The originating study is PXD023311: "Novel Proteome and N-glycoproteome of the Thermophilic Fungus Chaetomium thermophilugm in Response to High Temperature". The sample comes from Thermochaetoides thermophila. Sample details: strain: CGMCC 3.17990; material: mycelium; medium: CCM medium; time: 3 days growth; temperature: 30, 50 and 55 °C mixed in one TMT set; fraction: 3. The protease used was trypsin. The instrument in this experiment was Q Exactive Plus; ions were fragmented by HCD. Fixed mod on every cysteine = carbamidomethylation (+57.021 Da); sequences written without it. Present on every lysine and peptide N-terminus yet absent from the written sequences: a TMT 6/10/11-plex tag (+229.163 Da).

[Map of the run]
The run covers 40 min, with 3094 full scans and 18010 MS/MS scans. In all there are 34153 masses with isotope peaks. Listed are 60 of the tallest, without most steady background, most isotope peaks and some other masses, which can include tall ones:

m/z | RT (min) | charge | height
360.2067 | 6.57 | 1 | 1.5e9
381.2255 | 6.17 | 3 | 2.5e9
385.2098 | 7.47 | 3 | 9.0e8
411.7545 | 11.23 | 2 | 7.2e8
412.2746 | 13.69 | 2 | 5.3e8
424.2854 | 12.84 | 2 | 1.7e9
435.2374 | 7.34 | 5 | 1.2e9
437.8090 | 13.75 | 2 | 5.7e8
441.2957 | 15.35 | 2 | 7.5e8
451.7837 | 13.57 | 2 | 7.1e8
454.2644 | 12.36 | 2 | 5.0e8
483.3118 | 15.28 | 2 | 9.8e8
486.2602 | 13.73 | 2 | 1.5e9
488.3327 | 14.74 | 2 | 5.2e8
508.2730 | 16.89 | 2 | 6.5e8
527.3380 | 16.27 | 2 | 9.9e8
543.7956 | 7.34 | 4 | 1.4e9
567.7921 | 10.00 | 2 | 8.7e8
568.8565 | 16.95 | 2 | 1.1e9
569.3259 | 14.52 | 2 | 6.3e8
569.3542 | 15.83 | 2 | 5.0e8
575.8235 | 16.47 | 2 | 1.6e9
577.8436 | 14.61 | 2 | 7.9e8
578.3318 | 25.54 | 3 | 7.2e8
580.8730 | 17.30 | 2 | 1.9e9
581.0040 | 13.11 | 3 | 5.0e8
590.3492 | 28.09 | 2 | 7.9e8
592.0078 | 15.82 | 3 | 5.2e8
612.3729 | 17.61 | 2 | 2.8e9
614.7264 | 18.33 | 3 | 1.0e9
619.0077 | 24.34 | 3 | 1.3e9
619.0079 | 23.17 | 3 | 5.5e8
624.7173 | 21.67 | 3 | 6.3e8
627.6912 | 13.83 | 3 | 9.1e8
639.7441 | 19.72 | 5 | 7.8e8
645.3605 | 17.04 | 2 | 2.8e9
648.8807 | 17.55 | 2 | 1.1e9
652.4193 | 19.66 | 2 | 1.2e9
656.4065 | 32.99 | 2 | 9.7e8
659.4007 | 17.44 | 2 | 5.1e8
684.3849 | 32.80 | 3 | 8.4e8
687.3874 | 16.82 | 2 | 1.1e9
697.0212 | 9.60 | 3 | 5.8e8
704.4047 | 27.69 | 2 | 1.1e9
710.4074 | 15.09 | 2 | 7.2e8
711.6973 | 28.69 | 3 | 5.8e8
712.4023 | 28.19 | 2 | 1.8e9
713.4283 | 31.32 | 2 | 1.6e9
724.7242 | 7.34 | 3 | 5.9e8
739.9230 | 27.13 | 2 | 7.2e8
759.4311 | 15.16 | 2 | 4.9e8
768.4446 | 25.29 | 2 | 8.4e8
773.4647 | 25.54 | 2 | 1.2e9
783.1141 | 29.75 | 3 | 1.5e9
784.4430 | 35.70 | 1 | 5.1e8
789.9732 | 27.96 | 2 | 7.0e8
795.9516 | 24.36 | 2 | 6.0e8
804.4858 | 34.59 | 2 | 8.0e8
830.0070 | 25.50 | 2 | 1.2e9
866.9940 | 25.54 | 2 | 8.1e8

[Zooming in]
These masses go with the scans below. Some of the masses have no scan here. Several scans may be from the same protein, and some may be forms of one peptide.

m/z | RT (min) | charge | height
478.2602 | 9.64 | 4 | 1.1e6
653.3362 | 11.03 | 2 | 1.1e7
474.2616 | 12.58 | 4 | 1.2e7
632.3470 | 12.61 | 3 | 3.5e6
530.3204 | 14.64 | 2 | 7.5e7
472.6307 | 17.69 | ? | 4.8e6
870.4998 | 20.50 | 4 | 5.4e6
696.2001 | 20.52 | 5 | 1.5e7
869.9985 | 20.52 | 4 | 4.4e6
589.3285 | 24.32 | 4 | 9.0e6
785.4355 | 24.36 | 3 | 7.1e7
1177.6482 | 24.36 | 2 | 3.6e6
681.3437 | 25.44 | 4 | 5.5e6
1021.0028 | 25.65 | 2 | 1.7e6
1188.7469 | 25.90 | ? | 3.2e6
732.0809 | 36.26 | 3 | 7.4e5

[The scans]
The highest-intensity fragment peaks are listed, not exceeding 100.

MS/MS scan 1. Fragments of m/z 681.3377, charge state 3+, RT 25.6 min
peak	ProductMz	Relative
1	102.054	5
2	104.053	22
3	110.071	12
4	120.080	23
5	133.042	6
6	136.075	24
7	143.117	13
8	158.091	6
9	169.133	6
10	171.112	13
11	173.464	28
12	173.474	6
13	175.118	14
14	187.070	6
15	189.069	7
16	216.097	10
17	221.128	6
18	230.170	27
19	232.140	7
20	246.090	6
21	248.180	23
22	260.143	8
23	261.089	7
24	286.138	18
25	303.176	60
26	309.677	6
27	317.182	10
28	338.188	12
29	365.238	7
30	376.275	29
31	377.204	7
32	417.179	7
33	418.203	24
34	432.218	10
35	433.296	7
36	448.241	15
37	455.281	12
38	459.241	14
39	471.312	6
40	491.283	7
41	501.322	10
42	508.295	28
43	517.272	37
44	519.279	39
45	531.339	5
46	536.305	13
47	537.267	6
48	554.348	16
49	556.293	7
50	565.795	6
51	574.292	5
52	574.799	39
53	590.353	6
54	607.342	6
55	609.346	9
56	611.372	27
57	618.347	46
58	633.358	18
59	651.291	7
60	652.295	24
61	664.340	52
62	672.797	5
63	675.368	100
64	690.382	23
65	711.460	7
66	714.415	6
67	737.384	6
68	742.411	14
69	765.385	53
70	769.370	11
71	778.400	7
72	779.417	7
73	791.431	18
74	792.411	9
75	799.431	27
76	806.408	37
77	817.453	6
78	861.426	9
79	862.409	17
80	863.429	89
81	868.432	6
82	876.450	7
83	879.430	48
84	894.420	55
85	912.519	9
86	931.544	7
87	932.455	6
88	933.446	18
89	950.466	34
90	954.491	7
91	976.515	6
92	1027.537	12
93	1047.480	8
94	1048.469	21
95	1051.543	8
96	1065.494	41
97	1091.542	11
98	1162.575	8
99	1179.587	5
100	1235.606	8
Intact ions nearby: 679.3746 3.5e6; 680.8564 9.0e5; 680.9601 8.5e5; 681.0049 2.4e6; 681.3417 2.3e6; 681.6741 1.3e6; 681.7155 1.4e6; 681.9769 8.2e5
Identified fragments: 104.053 M immonium, 120.080 F immonium, 143.117 internal AV-CO, 158.091 y1-NH3, 171.112 internal AV, 175.118 y1, 187.070 internal DA, 189.069 internal GM, 216.097 internal NT, 230.170 cleaved tag, 232.140 y2, 246.090 internal GMG, 286.138 internal GLD, 303.176 y3, 377.204 b1, 417.179 internal MGLD, 418.203 y4, 448.241 b2, 455.281 b3-CH4SO, 491.283 a3, 517.272 y5, 519.279 b3, 554.348 b4-CH4SO, 590.353 a4, 611.372 b5-CH4SO, 618.347 b4, 664.340 y6, 675.368 b5, 742.411 b6-CH4SO, 765.385 y7, 799.431 b7-CH4SO, 806.408 b6, 861.426 y8-H2O, 862.409 y8-NH3, 863.429 b7, 879.430 y8, 912.519 b8-CH4SO, 932.455 y9-H2O, 933.446 y9-NH3, 950.466 y9, 976.515 b8, 1027.537 b9-CH4SO, 1047.480 y10-H2O, 1048.469 y10-NH3, 1065.494 y10, 1091.542 b9, 1162.575 b10, 1235.606 y12
Possible sequences:
1. M[+15.9949]AAVGMGLDANTFVDAGR at M+1 (near certain)
Protein: Isopenicillin N synthase-like Fe(2+) 2OG dioxygenase domain-containing protein (CTHT_0021570, G0S3K4, Chaetomium thermophilum)

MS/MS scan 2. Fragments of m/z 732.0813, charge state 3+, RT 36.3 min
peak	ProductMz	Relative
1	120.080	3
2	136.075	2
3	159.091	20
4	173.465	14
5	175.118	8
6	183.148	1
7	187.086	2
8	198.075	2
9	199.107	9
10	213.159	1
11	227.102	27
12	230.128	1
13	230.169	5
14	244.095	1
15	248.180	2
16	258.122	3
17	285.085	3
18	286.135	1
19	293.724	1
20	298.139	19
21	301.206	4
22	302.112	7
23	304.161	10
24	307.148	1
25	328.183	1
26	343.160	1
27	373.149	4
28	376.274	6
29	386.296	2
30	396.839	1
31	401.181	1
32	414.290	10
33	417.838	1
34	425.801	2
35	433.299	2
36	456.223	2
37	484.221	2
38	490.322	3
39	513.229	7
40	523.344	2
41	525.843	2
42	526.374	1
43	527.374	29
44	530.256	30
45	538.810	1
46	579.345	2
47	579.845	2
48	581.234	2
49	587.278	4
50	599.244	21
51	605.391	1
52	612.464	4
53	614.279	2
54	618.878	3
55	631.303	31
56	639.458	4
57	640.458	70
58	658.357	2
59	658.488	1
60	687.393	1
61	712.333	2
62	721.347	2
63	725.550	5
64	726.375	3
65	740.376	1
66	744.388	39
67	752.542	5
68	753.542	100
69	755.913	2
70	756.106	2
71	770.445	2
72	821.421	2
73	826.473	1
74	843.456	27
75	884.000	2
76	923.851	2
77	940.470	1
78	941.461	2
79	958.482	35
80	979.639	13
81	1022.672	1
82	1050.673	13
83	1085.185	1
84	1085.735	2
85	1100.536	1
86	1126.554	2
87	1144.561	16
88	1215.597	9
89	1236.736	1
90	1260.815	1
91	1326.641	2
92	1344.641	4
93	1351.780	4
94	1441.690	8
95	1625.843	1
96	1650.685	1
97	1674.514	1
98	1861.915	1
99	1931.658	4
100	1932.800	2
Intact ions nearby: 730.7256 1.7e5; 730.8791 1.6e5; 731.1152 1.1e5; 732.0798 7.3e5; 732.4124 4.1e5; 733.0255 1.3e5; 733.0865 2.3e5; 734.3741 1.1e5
Identified fragments: 159.091 W immonium, 175.118 y1, 199.107 internal TP, 213.159 internal VL, 227.102 internal PE, 230.128 internal AW-CO, 230.169 cleaved tag, 258.122 internal AW, 298.139 internal PEA, 301.206 b1, 302.112 internal WD, 304.161 y2, 307.148 y5-H2O++, 373.149 internal AWD, 386.296 a2, 401.181 internal WDV, 414.290 b2, 484.221 internal PEAW, 513.229 y4-NH3, 527.374 b3, 530.256 y4, 599.244 internal PEAWD, 612.464 a4, 614.279 y5-NH3, 631.303 y5, 640.458 b4, 721.347 y12++, 725.550 a5, 726.375 y6-H2O, 744.388 y6, 753.542 b5, 843.456 y7, 940.470 y8-H2O, 941.461 y8-NH3, 958.482 y8, 979.639 b7, 1022.672 a8, 1050.673 b8, 1126.554 y9-H2O, 1144.561 y9, 1215.597 y10, 1326.641 y11-H2O, 1344.641 y11, 1351.780 b10, 1441.690 y12
Possible sequences:
1. AILLLPEAWDVLTPEER (near certain)
Protein: ASX DEUBAD domain-containing protein (CTHT_0028260, G0S7I5, Chaetomium thermophilum)

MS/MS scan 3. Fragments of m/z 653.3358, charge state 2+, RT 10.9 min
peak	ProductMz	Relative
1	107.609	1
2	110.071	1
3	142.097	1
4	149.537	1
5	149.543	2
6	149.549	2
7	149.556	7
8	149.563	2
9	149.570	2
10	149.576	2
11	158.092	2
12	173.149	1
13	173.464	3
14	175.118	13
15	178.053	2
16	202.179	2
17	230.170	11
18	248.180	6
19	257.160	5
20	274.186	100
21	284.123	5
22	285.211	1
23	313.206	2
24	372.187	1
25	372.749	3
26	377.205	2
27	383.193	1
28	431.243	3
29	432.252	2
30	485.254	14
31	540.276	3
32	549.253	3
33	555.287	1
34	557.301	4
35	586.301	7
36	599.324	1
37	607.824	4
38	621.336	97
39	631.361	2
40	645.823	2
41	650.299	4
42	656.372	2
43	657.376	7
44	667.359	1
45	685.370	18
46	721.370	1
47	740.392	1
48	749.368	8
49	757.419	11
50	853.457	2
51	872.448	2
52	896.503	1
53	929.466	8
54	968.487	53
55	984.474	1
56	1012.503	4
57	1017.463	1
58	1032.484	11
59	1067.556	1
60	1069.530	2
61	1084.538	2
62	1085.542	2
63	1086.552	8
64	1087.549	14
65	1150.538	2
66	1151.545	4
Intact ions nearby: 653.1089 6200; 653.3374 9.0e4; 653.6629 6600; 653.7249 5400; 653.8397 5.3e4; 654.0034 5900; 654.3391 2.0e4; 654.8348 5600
Identified fragments: 158.092 y1-NH3, 175.118 y1, 230.170 cleaved tag, 257.160 y2-NH3, 274.186 y2, 284.123 internal PAD, 372.187 y3-NH3, 377.205 b1, 383.193 internal VPAD, 485.254 b3-CH4SO, 540.276 y5-NH3, 549.253 b3, 557.301 y5, 586.301 b4-CH4SO, 621.336 p-CH4SO++, 650.299 b4, 656.372 y6, 685.370 b5-CH4SO, 721.370 a5, 740.392 y7-NH3, 749.368 b5, 757.419 y7, 853.457 b7-CH4SO, 872.448 y8, 929.466 y9, 968.487 b8-CH4SO, 1032.484 b8, 1067.556 b9-CH4SO
Possible sequences:
1. M[+15.9949]GDTVPADVR (near certain)
Protein: P-type Na(+) transporter (CTHT_0030720, G0S451, Chaetomium thermophilum)

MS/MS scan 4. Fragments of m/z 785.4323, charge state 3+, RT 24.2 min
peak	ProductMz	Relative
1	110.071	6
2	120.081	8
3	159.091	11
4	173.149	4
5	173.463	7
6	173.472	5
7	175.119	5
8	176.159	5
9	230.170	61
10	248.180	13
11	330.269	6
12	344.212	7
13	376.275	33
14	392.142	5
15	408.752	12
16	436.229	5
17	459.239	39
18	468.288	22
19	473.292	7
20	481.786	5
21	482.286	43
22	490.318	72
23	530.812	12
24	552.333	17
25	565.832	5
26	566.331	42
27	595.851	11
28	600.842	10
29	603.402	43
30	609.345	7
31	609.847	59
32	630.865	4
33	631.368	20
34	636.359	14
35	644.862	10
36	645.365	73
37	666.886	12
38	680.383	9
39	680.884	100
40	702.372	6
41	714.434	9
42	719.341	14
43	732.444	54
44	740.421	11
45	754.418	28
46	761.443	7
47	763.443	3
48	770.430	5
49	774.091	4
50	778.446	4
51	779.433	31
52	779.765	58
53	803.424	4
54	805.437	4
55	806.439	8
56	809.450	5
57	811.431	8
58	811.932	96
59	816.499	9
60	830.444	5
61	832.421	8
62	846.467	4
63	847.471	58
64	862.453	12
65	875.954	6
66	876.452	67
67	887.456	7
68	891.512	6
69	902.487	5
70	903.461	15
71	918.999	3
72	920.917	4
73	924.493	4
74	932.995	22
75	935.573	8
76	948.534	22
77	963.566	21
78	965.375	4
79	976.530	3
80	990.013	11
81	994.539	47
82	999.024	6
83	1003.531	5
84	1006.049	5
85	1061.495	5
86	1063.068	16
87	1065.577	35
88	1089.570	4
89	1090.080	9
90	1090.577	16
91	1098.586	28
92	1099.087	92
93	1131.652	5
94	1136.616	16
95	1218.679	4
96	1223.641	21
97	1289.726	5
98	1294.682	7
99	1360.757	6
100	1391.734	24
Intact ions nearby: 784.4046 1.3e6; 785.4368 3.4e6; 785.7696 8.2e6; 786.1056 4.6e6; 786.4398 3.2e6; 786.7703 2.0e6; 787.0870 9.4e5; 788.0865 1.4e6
Identified fragments: 120.081 F immonium, 230.170 cleaved tag, 344.212 b1, 376.275 y1, 392.142 internal FDE, 408.752 b3++, 459.239 b2, 473.292 y2-NH3, 482.286 b4++, 490.318 y2, 530.812 b5++, 566.331 b6++, 600.842 b7-H2O++, 603.402 y3, 609.847 b7++, 636.359 b8-H2O++, 645.365 b8++, 680.884 b9++, 714.434 y4-H2O, 732.444 y4, 754.418 b10++, 779.433 p-H2O+++, 779.765 p-NH3+++, 803.424 b11-NH3++, 811.932 b11++, 816.499 b3, 830.444 y5-NH3, 847.471 y5, 876.452 b12++, 932.995 b13++, 935.573 a4, 948.534 y13++, 963.566 b4, 976.530 y6-H2O, 990.013 b14++, 994.539 y6, 1006.049 y14++, 1065.577 y7, 1131.652 b6, 1136.616 y8, 1218.679 b7, 1223.641 y9, 1289.726 b8, 1294.682 y10, 1360.757 b9, 1391.734 y11
Possible sequences:
1. NDKFPASAAFDEINK (near certain)
Protein: Putative lipid transfer protein (CTHT_0052550, G0SDP8, Chaetomium thermophilum)

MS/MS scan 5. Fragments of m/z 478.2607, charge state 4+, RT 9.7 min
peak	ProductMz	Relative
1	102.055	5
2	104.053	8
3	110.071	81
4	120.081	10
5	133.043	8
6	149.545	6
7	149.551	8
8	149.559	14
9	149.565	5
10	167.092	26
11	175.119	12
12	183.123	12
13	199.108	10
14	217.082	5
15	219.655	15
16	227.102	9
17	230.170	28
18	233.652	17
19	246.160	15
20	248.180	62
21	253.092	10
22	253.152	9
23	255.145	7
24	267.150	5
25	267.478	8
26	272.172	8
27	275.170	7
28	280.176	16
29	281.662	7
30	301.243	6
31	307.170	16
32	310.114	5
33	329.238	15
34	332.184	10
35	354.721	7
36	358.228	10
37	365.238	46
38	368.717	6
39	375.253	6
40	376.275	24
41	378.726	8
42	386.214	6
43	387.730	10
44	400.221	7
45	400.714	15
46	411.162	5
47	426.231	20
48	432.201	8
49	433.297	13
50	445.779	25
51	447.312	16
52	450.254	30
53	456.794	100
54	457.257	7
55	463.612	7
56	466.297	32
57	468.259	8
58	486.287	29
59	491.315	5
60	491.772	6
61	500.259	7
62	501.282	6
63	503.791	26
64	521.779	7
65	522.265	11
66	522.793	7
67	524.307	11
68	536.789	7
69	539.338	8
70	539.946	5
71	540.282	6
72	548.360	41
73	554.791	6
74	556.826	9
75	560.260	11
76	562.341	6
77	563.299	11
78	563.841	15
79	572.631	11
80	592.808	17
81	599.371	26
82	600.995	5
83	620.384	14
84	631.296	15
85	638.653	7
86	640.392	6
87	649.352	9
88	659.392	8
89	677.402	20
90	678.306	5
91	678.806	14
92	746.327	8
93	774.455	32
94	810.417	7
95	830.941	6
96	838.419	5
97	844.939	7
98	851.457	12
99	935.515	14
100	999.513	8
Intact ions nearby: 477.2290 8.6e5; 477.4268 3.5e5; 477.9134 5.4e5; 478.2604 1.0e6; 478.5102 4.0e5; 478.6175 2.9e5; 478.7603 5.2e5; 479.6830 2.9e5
Identified fragments: 102.055 E immonium, 104.053 M immonium, 110.071 H immonium, 230.170 cleaved tag, 233.652 b2++, 301.243 a1, 307.170 b3++, 310.114 internal GDH, 329.238 b1, 376.275 y1, 378.726 y5-H2O++, 387.730 y5++, 411.162 internal TGDH, 447.312 y2, 466.297 b2, 500.259 b7++, 548.360 y3, 592.808 y9++, 649.352 y10++, 659.392 y4-H2O, 677.402 y4, 774.455 y5, 935.515 b7-CH4SO, 999.513 b7
Possible sequences:
1. VHM[+15.9949]LTGDHPETAK (near certain)
Protein: P-type Na(+) transporter (CTHT_0030720, G0S451, Chaetomium thermophilum)

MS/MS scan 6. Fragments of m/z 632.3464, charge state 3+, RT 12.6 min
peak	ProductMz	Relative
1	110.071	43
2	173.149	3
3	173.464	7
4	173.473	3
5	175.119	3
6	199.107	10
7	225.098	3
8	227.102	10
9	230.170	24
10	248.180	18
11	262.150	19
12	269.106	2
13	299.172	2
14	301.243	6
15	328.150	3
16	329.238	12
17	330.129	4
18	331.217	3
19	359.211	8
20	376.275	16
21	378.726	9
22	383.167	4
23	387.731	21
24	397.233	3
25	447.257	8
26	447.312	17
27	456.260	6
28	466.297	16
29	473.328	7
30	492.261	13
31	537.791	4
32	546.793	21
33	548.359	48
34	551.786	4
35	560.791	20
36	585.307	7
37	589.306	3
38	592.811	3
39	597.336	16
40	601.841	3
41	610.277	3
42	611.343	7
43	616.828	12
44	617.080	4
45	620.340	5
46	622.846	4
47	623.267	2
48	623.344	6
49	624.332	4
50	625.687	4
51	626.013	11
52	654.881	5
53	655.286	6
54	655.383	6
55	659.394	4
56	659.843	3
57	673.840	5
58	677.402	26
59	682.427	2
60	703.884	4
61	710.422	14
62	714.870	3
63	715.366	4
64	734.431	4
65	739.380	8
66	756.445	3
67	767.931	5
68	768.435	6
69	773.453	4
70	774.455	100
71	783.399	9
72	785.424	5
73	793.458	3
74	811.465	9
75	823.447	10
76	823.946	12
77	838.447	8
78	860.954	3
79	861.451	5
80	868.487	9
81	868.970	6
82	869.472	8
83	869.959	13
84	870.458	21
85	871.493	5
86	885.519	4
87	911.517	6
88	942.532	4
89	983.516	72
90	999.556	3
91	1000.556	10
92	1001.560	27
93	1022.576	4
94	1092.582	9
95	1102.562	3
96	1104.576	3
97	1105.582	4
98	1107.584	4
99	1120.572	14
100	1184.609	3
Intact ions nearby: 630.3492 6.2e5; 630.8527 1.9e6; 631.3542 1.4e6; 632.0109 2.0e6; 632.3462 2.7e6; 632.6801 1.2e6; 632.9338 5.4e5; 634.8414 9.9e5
Identified fragments: 110.071 H immonium, 199.107 internal PE-CO, 227.102 internal PE, 230.170 cleaved tag, 269.106 internal HM, 299.172 b3++, 301.243 a1, 328.150 internal PET, 329.238 b1, 376.275 y1, 378.726 y5-H2O++, 387.731 y5++, 397.233 b5-H2O++, 447.257 y6-H2O++, 447.312 y2, 456.260 y6++, 466.297 b2, 492.261 b7++, 548.359 y3, 551.786 b8-H2O++, 560.791 b8++, 592.811 y9++, 597.336 b3, 626.013 p-H2O+++, 659.394 y4-H2O, 673.840 b10++, 677.402 y4, 682.427 a4, 710.422 b4, 714.870 y11++, 715.366 y11++ isotope, 756.445 y5-H2O, 774.455 y5, 783.399 y12++, 793.458 b5-H2O, 811.465 b5, 868.487 b6, 911.517 y6, 983.516 b7, 1092.582 a8, 1102.562 b8-H2O, 1120.572 b8, 1184.609 y9
Possible sequences:
1. VHMLTGDHPETAK at M+1 (near certain)
Protein: P-type Na(+) transporter (CTHT_0030720, G0S451, Chaetomium thermophilum)

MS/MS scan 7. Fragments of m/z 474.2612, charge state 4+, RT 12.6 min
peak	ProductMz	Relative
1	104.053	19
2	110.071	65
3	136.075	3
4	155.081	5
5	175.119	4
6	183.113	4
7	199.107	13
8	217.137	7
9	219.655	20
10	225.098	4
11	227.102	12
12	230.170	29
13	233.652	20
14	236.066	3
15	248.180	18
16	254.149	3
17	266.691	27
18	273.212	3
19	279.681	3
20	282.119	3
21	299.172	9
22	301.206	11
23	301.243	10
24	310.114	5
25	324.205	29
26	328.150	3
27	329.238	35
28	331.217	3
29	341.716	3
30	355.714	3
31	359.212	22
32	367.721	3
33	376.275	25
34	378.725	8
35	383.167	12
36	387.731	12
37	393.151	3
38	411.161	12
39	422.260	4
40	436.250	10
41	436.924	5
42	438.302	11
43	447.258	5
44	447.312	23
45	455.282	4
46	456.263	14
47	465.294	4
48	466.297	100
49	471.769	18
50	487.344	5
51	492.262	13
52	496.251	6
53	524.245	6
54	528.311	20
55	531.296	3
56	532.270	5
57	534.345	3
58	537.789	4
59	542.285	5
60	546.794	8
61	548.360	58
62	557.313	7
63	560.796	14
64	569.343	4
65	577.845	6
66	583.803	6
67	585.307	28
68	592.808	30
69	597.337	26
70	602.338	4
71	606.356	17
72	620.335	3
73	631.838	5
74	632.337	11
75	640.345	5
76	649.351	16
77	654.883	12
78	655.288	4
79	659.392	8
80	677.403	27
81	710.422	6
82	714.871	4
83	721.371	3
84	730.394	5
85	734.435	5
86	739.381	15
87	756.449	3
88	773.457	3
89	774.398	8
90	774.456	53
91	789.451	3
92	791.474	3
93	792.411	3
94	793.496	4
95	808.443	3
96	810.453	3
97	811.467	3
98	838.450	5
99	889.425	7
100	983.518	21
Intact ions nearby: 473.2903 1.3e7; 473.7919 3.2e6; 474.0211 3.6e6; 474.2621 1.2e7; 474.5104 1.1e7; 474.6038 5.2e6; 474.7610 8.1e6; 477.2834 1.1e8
Relative to scan 5, this peptide measures about 16.00 Da lighter. The peaks in common include that scan's y1, y2, y3, y4, y5, y5++, y9++ and y10++. Moved by the same mass, divided by the ion's charge: scan 5's b3++ to 299.172, b7 to 983.518, b7++ to 492.262.
Identified fragments: 104.053 M immonium, 110.071 H immonium, 199.107 internal PE-CO, 227.102 internal PE, 230.170 cleaved tag, 233.652 b2++, 299.172 b3++, 301.243 a1, 310.114 internal GDH, 328.150 internal PET, 329.238 b1, 355.714 b4++, 376.275 y1, 378.725 y5-H2O++, 387.731 y5++, 411.161 internal TGDH, 438.302 a2, 447.258 y6-H2O++, 447.312 y2, 456.263 y6++, 466.297 b2, 492.262 b7++, 542.285 y8++, 548.360 y3, 560.796 b8++, 569.343 a3, 583.803 y9-H2O++, 592.808 y9++, 597.337 b3, 640.345 y10-H2O++, 649.351 y10++, 659.392 y4-H2O, 677.403 y4, 710.422 b4, 714.871 y11++, 756.449 y5-H2O, 774.398 y12-H2O++, 774.456 y5, 811.467 b5, 983.518 b7
Possible sequences:
1. VHMLTGDHPETAK (near certain)
Protein: P-type Na(+) transporter (CTHT_0030720, G0S451, Chaetomium thermophilum)

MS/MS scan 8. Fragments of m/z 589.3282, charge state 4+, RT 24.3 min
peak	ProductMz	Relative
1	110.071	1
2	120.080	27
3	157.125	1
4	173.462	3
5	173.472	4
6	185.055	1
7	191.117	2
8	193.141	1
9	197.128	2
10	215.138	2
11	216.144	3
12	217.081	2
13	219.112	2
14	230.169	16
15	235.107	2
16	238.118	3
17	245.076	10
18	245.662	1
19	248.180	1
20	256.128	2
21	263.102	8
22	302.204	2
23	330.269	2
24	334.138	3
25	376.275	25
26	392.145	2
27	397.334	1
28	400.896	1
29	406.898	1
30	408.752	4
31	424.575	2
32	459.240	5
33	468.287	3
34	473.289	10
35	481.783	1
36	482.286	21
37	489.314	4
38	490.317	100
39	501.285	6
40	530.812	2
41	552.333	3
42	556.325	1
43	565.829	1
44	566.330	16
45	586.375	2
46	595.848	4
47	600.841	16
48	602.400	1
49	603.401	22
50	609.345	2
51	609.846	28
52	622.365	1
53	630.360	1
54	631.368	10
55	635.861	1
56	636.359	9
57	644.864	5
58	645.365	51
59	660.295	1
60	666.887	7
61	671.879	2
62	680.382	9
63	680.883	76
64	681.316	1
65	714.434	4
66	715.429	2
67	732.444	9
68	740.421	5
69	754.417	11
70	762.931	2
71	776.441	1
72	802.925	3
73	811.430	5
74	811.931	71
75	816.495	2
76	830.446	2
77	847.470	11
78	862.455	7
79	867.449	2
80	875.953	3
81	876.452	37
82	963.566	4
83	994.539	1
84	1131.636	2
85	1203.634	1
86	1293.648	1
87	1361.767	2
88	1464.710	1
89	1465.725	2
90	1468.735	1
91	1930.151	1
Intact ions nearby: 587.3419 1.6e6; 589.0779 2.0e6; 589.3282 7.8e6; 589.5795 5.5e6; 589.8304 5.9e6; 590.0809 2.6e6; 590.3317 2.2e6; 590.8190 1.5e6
Same neutral mass as scan 4, in a different charge state and at about the same time. Recurring here: scan 4's b11++, b12++, y1, y2, y3, y4, y5 and y6.
Identified fragments: 120.080 F immonium, 191.117 internal AF-CO, 217.081 internal DE-CO, 219.112 internal AF, 230.169 cleaved tag, 235.107 internal FD-CO, 238.118 internal PAS-H2O, 245.076 internal DE, 245.662 y2++, 256.128 internal PAS, 263.102 internal FD, 302.204 y3++, 334.138 internal AFD, 376.275 y1, 392.145 internal FDE, 408.752 b3++, 459.240 b2, 473.289 y2-NH3, 482.286 b4++, 490.317 y2, 530.812 b5++, 566.330 b6++, 586.375 y3-NH3, 600.841 b7-H2O++, 603.401 y3, 609.846 b7++, 636.359 b8-H2O++, 645.365 b8++, 671.879 b9-H2O++, 680.883 b9++, 714.434 y4-H2O, 732.444 y4, 754.417 b10++, 802.925 b11-H2O++, 811.931 b11++, 816.495 b3, 830.446 y5-NH3, 847.470 y5, 867.449 b12-H2O++, 876.452 b12++, 963.566 b4, 994.539 y6
Possible sequences:
1. NDKFPASAAFDEINK (near certain)
Protein: Putative lipid transfer protein (CTHT_0052550, G0SDP8, Chaetomium thermophilum)

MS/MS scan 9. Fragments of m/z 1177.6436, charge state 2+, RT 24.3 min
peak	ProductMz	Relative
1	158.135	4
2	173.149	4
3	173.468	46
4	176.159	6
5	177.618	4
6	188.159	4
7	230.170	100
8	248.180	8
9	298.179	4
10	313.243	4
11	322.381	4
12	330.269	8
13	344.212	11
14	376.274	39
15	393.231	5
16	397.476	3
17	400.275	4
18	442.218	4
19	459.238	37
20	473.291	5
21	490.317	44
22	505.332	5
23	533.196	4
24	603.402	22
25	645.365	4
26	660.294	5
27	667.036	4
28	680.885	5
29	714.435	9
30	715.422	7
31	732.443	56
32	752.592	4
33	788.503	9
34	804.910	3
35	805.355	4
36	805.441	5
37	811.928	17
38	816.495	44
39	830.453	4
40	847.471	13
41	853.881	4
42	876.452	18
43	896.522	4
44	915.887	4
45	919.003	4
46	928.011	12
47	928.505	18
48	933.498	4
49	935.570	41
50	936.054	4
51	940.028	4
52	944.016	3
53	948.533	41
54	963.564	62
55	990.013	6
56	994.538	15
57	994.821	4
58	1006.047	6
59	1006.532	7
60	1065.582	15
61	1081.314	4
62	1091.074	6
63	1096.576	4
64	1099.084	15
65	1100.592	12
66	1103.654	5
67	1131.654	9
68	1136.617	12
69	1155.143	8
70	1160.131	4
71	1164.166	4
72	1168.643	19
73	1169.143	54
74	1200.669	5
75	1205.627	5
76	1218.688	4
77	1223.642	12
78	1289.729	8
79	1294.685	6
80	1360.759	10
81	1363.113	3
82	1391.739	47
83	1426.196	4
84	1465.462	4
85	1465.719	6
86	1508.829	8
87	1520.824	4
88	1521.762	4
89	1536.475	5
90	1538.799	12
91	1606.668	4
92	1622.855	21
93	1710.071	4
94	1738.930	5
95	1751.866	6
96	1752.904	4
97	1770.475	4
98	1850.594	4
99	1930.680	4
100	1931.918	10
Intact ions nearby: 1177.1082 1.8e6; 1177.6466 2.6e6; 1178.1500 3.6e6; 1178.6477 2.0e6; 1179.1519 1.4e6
The same neutral mass as scan 4, in a different charge state and at about the same time. Recurring here: scan 4's y6, y7, y8, y9, y10, y11, y13++ and y14++.
Identified fragments: 230.170 cleaved tag, 344.212 b1, 376.274 y1, 459.238 b2, 473.291 y2-NH3, 490.317 y2, 505.332 internal KF, 603.402 y3, 645.365 b8++, 680.885 b9++, 714.435 y4-H2O, 715.422 y4-NH3, 732.443 y4, 788.503 a3, 811.928 b11++, 816.495 b3, 847.471 y5, 876.452 b12++, 935.570 a4, 940.028 y13-NH3++, 948.533 y13++, 963.564 b4, 990.013 b14++, 994.538 y6, 1006.047 y14++, 1065.582 y7, 1103.654 a6, 1131.654 b6, 1136.617 y8, 1168.643 p-H2O++, 1169.143 p-NH3++, 1200.669 b7-H2O, 1205.627 y9-H2O, 1218.688 b7, 1223.642 y9, 1289.729 b8, 1294.685 y10, 1360.759 b9, 1391.739 y11, 1521.762 y12-NH3, 1538.799 y12, 1622.855 b11
Possible sequences:
1. NDKFPASAAFDEINK (near certain)
Protein: Putative lipid transfer protein (CTHT_0052550, G0SDP8, Chaetomium thermophilum)

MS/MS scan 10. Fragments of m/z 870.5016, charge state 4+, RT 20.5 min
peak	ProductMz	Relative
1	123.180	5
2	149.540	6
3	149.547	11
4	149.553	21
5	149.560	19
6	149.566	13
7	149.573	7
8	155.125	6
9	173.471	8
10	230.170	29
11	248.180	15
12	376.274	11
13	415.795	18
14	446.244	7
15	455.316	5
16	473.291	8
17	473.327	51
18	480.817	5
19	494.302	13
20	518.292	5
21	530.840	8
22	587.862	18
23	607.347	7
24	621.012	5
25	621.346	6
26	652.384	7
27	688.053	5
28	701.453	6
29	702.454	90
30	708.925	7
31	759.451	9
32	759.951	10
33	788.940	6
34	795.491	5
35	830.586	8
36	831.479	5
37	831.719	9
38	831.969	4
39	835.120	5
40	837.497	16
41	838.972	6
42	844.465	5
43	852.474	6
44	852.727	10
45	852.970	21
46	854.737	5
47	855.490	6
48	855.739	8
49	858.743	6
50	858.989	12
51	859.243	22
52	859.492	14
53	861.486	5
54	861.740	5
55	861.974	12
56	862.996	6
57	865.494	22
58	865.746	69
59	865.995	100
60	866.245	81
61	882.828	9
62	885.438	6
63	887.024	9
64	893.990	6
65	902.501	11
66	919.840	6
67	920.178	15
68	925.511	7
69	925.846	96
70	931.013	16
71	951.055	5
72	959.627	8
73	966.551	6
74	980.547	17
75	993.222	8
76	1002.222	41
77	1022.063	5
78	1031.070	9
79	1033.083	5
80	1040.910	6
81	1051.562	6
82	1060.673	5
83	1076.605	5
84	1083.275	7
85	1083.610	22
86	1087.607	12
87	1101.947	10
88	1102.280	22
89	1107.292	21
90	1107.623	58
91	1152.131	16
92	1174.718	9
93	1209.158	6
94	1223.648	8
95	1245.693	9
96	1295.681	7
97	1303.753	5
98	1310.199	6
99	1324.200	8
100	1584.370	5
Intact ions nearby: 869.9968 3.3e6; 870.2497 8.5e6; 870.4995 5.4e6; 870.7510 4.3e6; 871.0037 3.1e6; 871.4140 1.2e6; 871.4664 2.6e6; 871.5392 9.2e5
Identified fragments: 230.170 cleaved tag, 376.274 y1, 415.795 y3++, 455.316 y2-H2O, 473.327 y2, 494.302 b4++, 530.840 y5++, 587.862 y6++, 607.347 b6++, 621.012 b12+++, 621.346 b12+++ isotope, 652.384 y7++, 702.454 b2, 708.925 y8++, 759.451 y9++, 759.951 y9++ isotope, 788.940 b9++, 830.586 y3, 837.497 y11++, 852.970 b10++, 865.494 p-H2O++++, 865.746 p-NH3++++, 865.995 p-NH3++++ isotope, 866.245 p-NH3++++ 2nd isotope, 882.828 y19+++, 887.024 y12++, 893.990 b11-NH3++, 902.501 b11++, 925.846 y20+++, 931.013 b12++, 951.055 y13++, 959.627 y4, 980.547 b13++, 1002.222 b20+++, 1022.063 b14-H2O++, 1031.070 b14++, 1060.673 y5, 1087.607 b15++, 1152.131 b16++, 1174.718 y6, 1209.158 b17++, 1245.693 y18++, 1303.753 y7, 1324.200 b19++
Possible sequences:
1. KDERPELSYQVGVTLENTEKPK at M+2 (near certain)
Protein: Isopenicillin N synthase-like Fe(2+) 2OG dioxygenase domain-containing protein (CTHT_0021570, G0S3K4, Chaetomium thermophilum)

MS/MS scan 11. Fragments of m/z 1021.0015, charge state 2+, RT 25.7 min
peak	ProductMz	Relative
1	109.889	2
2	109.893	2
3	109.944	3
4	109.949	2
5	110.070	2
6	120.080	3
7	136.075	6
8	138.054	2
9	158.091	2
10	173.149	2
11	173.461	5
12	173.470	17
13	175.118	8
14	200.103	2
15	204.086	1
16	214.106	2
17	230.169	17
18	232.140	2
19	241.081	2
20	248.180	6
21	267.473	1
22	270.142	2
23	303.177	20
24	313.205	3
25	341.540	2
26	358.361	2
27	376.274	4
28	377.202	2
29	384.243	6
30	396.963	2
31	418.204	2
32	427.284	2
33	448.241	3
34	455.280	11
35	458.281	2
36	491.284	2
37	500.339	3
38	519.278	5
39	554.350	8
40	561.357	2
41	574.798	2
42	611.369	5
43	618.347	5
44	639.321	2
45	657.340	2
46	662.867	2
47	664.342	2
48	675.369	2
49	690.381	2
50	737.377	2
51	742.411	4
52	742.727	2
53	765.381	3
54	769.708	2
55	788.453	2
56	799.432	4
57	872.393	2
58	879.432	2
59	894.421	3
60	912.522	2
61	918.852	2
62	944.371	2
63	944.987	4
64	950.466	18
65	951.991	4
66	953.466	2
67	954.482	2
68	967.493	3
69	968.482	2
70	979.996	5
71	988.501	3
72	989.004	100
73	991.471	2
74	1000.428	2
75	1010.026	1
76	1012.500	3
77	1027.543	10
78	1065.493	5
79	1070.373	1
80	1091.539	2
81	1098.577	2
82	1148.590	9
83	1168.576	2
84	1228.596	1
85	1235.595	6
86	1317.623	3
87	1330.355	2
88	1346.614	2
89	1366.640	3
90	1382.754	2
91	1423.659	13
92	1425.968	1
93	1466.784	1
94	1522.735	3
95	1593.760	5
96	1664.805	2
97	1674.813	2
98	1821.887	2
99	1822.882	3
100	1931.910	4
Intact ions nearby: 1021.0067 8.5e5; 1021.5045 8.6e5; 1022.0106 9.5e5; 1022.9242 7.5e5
Identified fragments: 120.080 F immonium, 158.091 y1-NH3, 175.118 y1, 230.169 cleaved tag, 232.140 y2, 303.177 y3, 377.202 b1, 384.243 b2-CH4SO, 418.204 y4, 448.241 b2, 455.280 b3-CH4SO, 491.284 a3, 519.278 b3, 554.350 b4-CH4SO, 611.369 b5-CH4SO, 618.347 b4, 664.342 y6, 675.369 b5, 742.411 b6-CH4SO, 765.381 y7, 799.432 b7-CH4SO, 879.432 y8, 950.466 y9, 989.004 p-CH4SO++, 1012.500 p-NH3++, 1027.543 b9-CH4SO, 1065.493 y10, 1091.539 b9, 1098.577 b10-CH4SO, 1235.595 y12, 1366.640 y13, 1423.659 y14, 1522.735 y15, 1593.760 y16, 1664.805 y17
Possible sequences:
1. M[+15.9949]AAVGMGLDANTFVDAGR (near certain)
Protein: Isopenicillin N synthase-like Fe(2+) 2OG dioxygenase domain-containing protein (CTHT_0021570, G0S3K4, Chaetomium thermophilum)

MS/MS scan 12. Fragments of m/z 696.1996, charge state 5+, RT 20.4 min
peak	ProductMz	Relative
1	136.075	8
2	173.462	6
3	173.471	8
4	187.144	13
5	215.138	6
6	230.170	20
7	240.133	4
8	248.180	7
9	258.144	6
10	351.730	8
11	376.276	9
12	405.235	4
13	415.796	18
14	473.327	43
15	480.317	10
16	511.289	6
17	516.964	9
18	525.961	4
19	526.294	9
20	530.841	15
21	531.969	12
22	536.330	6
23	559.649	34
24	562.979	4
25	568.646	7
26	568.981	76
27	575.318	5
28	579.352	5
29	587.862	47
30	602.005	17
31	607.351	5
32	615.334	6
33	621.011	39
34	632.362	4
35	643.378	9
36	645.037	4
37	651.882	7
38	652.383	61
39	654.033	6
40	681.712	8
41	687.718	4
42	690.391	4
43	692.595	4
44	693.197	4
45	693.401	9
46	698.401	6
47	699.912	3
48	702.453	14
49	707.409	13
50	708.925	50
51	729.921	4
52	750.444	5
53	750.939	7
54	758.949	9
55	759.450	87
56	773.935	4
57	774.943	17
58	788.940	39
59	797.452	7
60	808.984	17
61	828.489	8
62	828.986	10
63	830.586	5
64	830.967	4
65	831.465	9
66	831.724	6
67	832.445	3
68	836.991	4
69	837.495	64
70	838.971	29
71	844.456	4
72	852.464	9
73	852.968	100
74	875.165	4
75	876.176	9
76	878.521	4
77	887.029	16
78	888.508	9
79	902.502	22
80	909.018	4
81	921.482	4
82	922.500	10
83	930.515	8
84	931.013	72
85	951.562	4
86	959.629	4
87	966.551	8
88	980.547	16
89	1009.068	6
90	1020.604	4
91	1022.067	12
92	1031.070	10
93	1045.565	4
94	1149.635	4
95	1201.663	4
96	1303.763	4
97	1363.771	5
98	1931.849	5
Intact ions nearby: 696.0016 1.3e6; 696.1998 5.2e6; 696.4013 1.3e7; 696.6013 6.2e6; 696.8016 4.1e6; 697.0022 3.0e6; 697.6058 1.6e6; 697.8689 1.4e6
Identified fragments: 136.075 Y immonium, 187.144 internal TL-CO, 215.138 internal TL, 230.170 cleaved tag, 240.133 internal GVT-H2O, 258.144 internal GVT, 351.730 b2++, 376.276 y1, 405.235 b6+++, 415.796 y3++, 473.327 y2, 480.317 y4++, 526.294 b9+++, 530.841 y5++, 568.981 b10+++, 579.352 y6-NH3++, 587.862 y6++, 602.005 b11+++, 607.351 b6++, 621.011 b12+++, 643.378 y7-H2O++, 652.383 y7++, 654.033 b13+++, 687.718 b14+++, 692.595 p-H2O^5, 698.401 b8-H2O++, 702.453 b2, 707.409 b8++, 708.925 y8++, 750.444 y9-H2O++, 750.939 y9-NH3++, 759.450 y9++, 788.940 b9++, 808.984 y10++, 828.489 y11-H2O++, 828.986 y11-NH3++, 830.586 y3, 837.495 y11++, 844.456 b10-NH3++, 852.968 b10++, 878.521 y12-NH3++, 887.029 y12++, 902.502 b11++, 922.500 b12-NH3++, 931.013 b12++, 959.629 y4, 980.547 b13++, 1022.067 b14-H2O++, 1031.070 b14++, 1303.763 y7
Possible sequences:
1. KDERPELSYQVGVTLENTEKPK (near certain)
Protein: Isopenicillin N synthase-like Fe(2+) 2OG dioxygenase domain-containing protein (CTHT_0021570, G0S3K4, Chaetomium thermophilum)

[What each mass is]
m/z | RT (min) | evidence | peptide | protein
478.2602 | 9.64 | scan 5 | VHM[+15.9949]LTGDHPETAK | P-type Na(+) transporter (G0S451)
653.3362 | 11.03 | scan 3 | M[+15.9949]GDTVPADVR | P-type Na(+) transporter (G0S451)
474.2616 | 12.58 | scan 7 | VHMLTGDHPETAK | P-type Na(+) transporter (G0S451)
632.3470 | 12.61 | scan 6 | VHMLTGDHPETAK at M+1 | P-type Na(+) transporter (G0S451)
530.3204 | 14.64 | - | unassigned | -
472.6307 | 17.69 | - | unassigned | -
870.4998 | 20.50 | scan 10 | KDERPELSYQVGVTLENTEKPK at M+2 | Isopenicillin N synthase-like Fe(2+) 2OG dioxygenase domain-containing protein (G0S3K4)
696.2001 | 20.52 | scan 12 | KDERPELSYQVGVTLENTEKPK | Isopenicillin N synthase-like Fe(2+) 2OG dioxygenase domain-containing protein (G0S3K4)
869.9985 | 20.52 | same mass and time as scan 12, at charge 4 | KDERPELSYQVGVTLENTEKPK | Isopenicillin N synthase-like Fe(2+) 2OG dioxygenase domain-containing protein (G0S3K4)
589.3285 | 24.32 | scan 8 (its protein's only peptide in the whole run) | NDKFPASAAFDEINK | Putative lipid transfer protein (G0SDP8) (rests on one peptide)
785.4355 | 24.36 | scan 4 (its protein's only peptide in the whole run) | NDKFPASAAFDEINK | Putative lipid transfer protein (G0SDP8) (rests on one peptide)
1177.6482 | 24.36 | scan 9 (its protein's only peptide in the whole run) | NDKFPASAAFDEINK | Putative lipid transfer protein (G0SDP8) (rests on one peptide)
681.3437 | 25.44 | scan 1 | M[+15.9949]AAVGMGLDANTFVDAGR at M+1 | Isopenicillin N synthase-like Fe(2+) 2OG dioxygenase domain-containing protein (G0S3K4)
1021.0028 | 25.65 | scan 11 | M[+15.9949]AAVGMGLDANTFVDAGR | Isopenicillin N synthase-like Fe(2+) 2OG dioxygenase domain-containing protein (G0S3K4)
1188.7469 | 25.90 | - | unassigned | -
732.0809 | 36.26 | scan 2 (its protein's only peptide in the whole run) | AILLLPEAWDVLTPEER | ASX DEUBAD domain-containing protein (G0S7I5) (rests on one peptide)

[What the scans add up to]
- Scans 1, 10, 11 and 12: 2 peptides of Isopenicillin N synthase-like Fe(2+) 2OG dioxygenase domain-containing protein (CTHT_0021570, G0S3K4, Chaetomium thermophilum). These scans cover residues 77-98 and 185-202 of its 441 residues.
- Scans 3, 5, 6 and 7: 2 peptides of P-type Na(+) transporter (CTHT_0030720, G0S451, Chaetomium thermophilum). These scans cover residues 148-157 and 693-705 of its 1158 residues.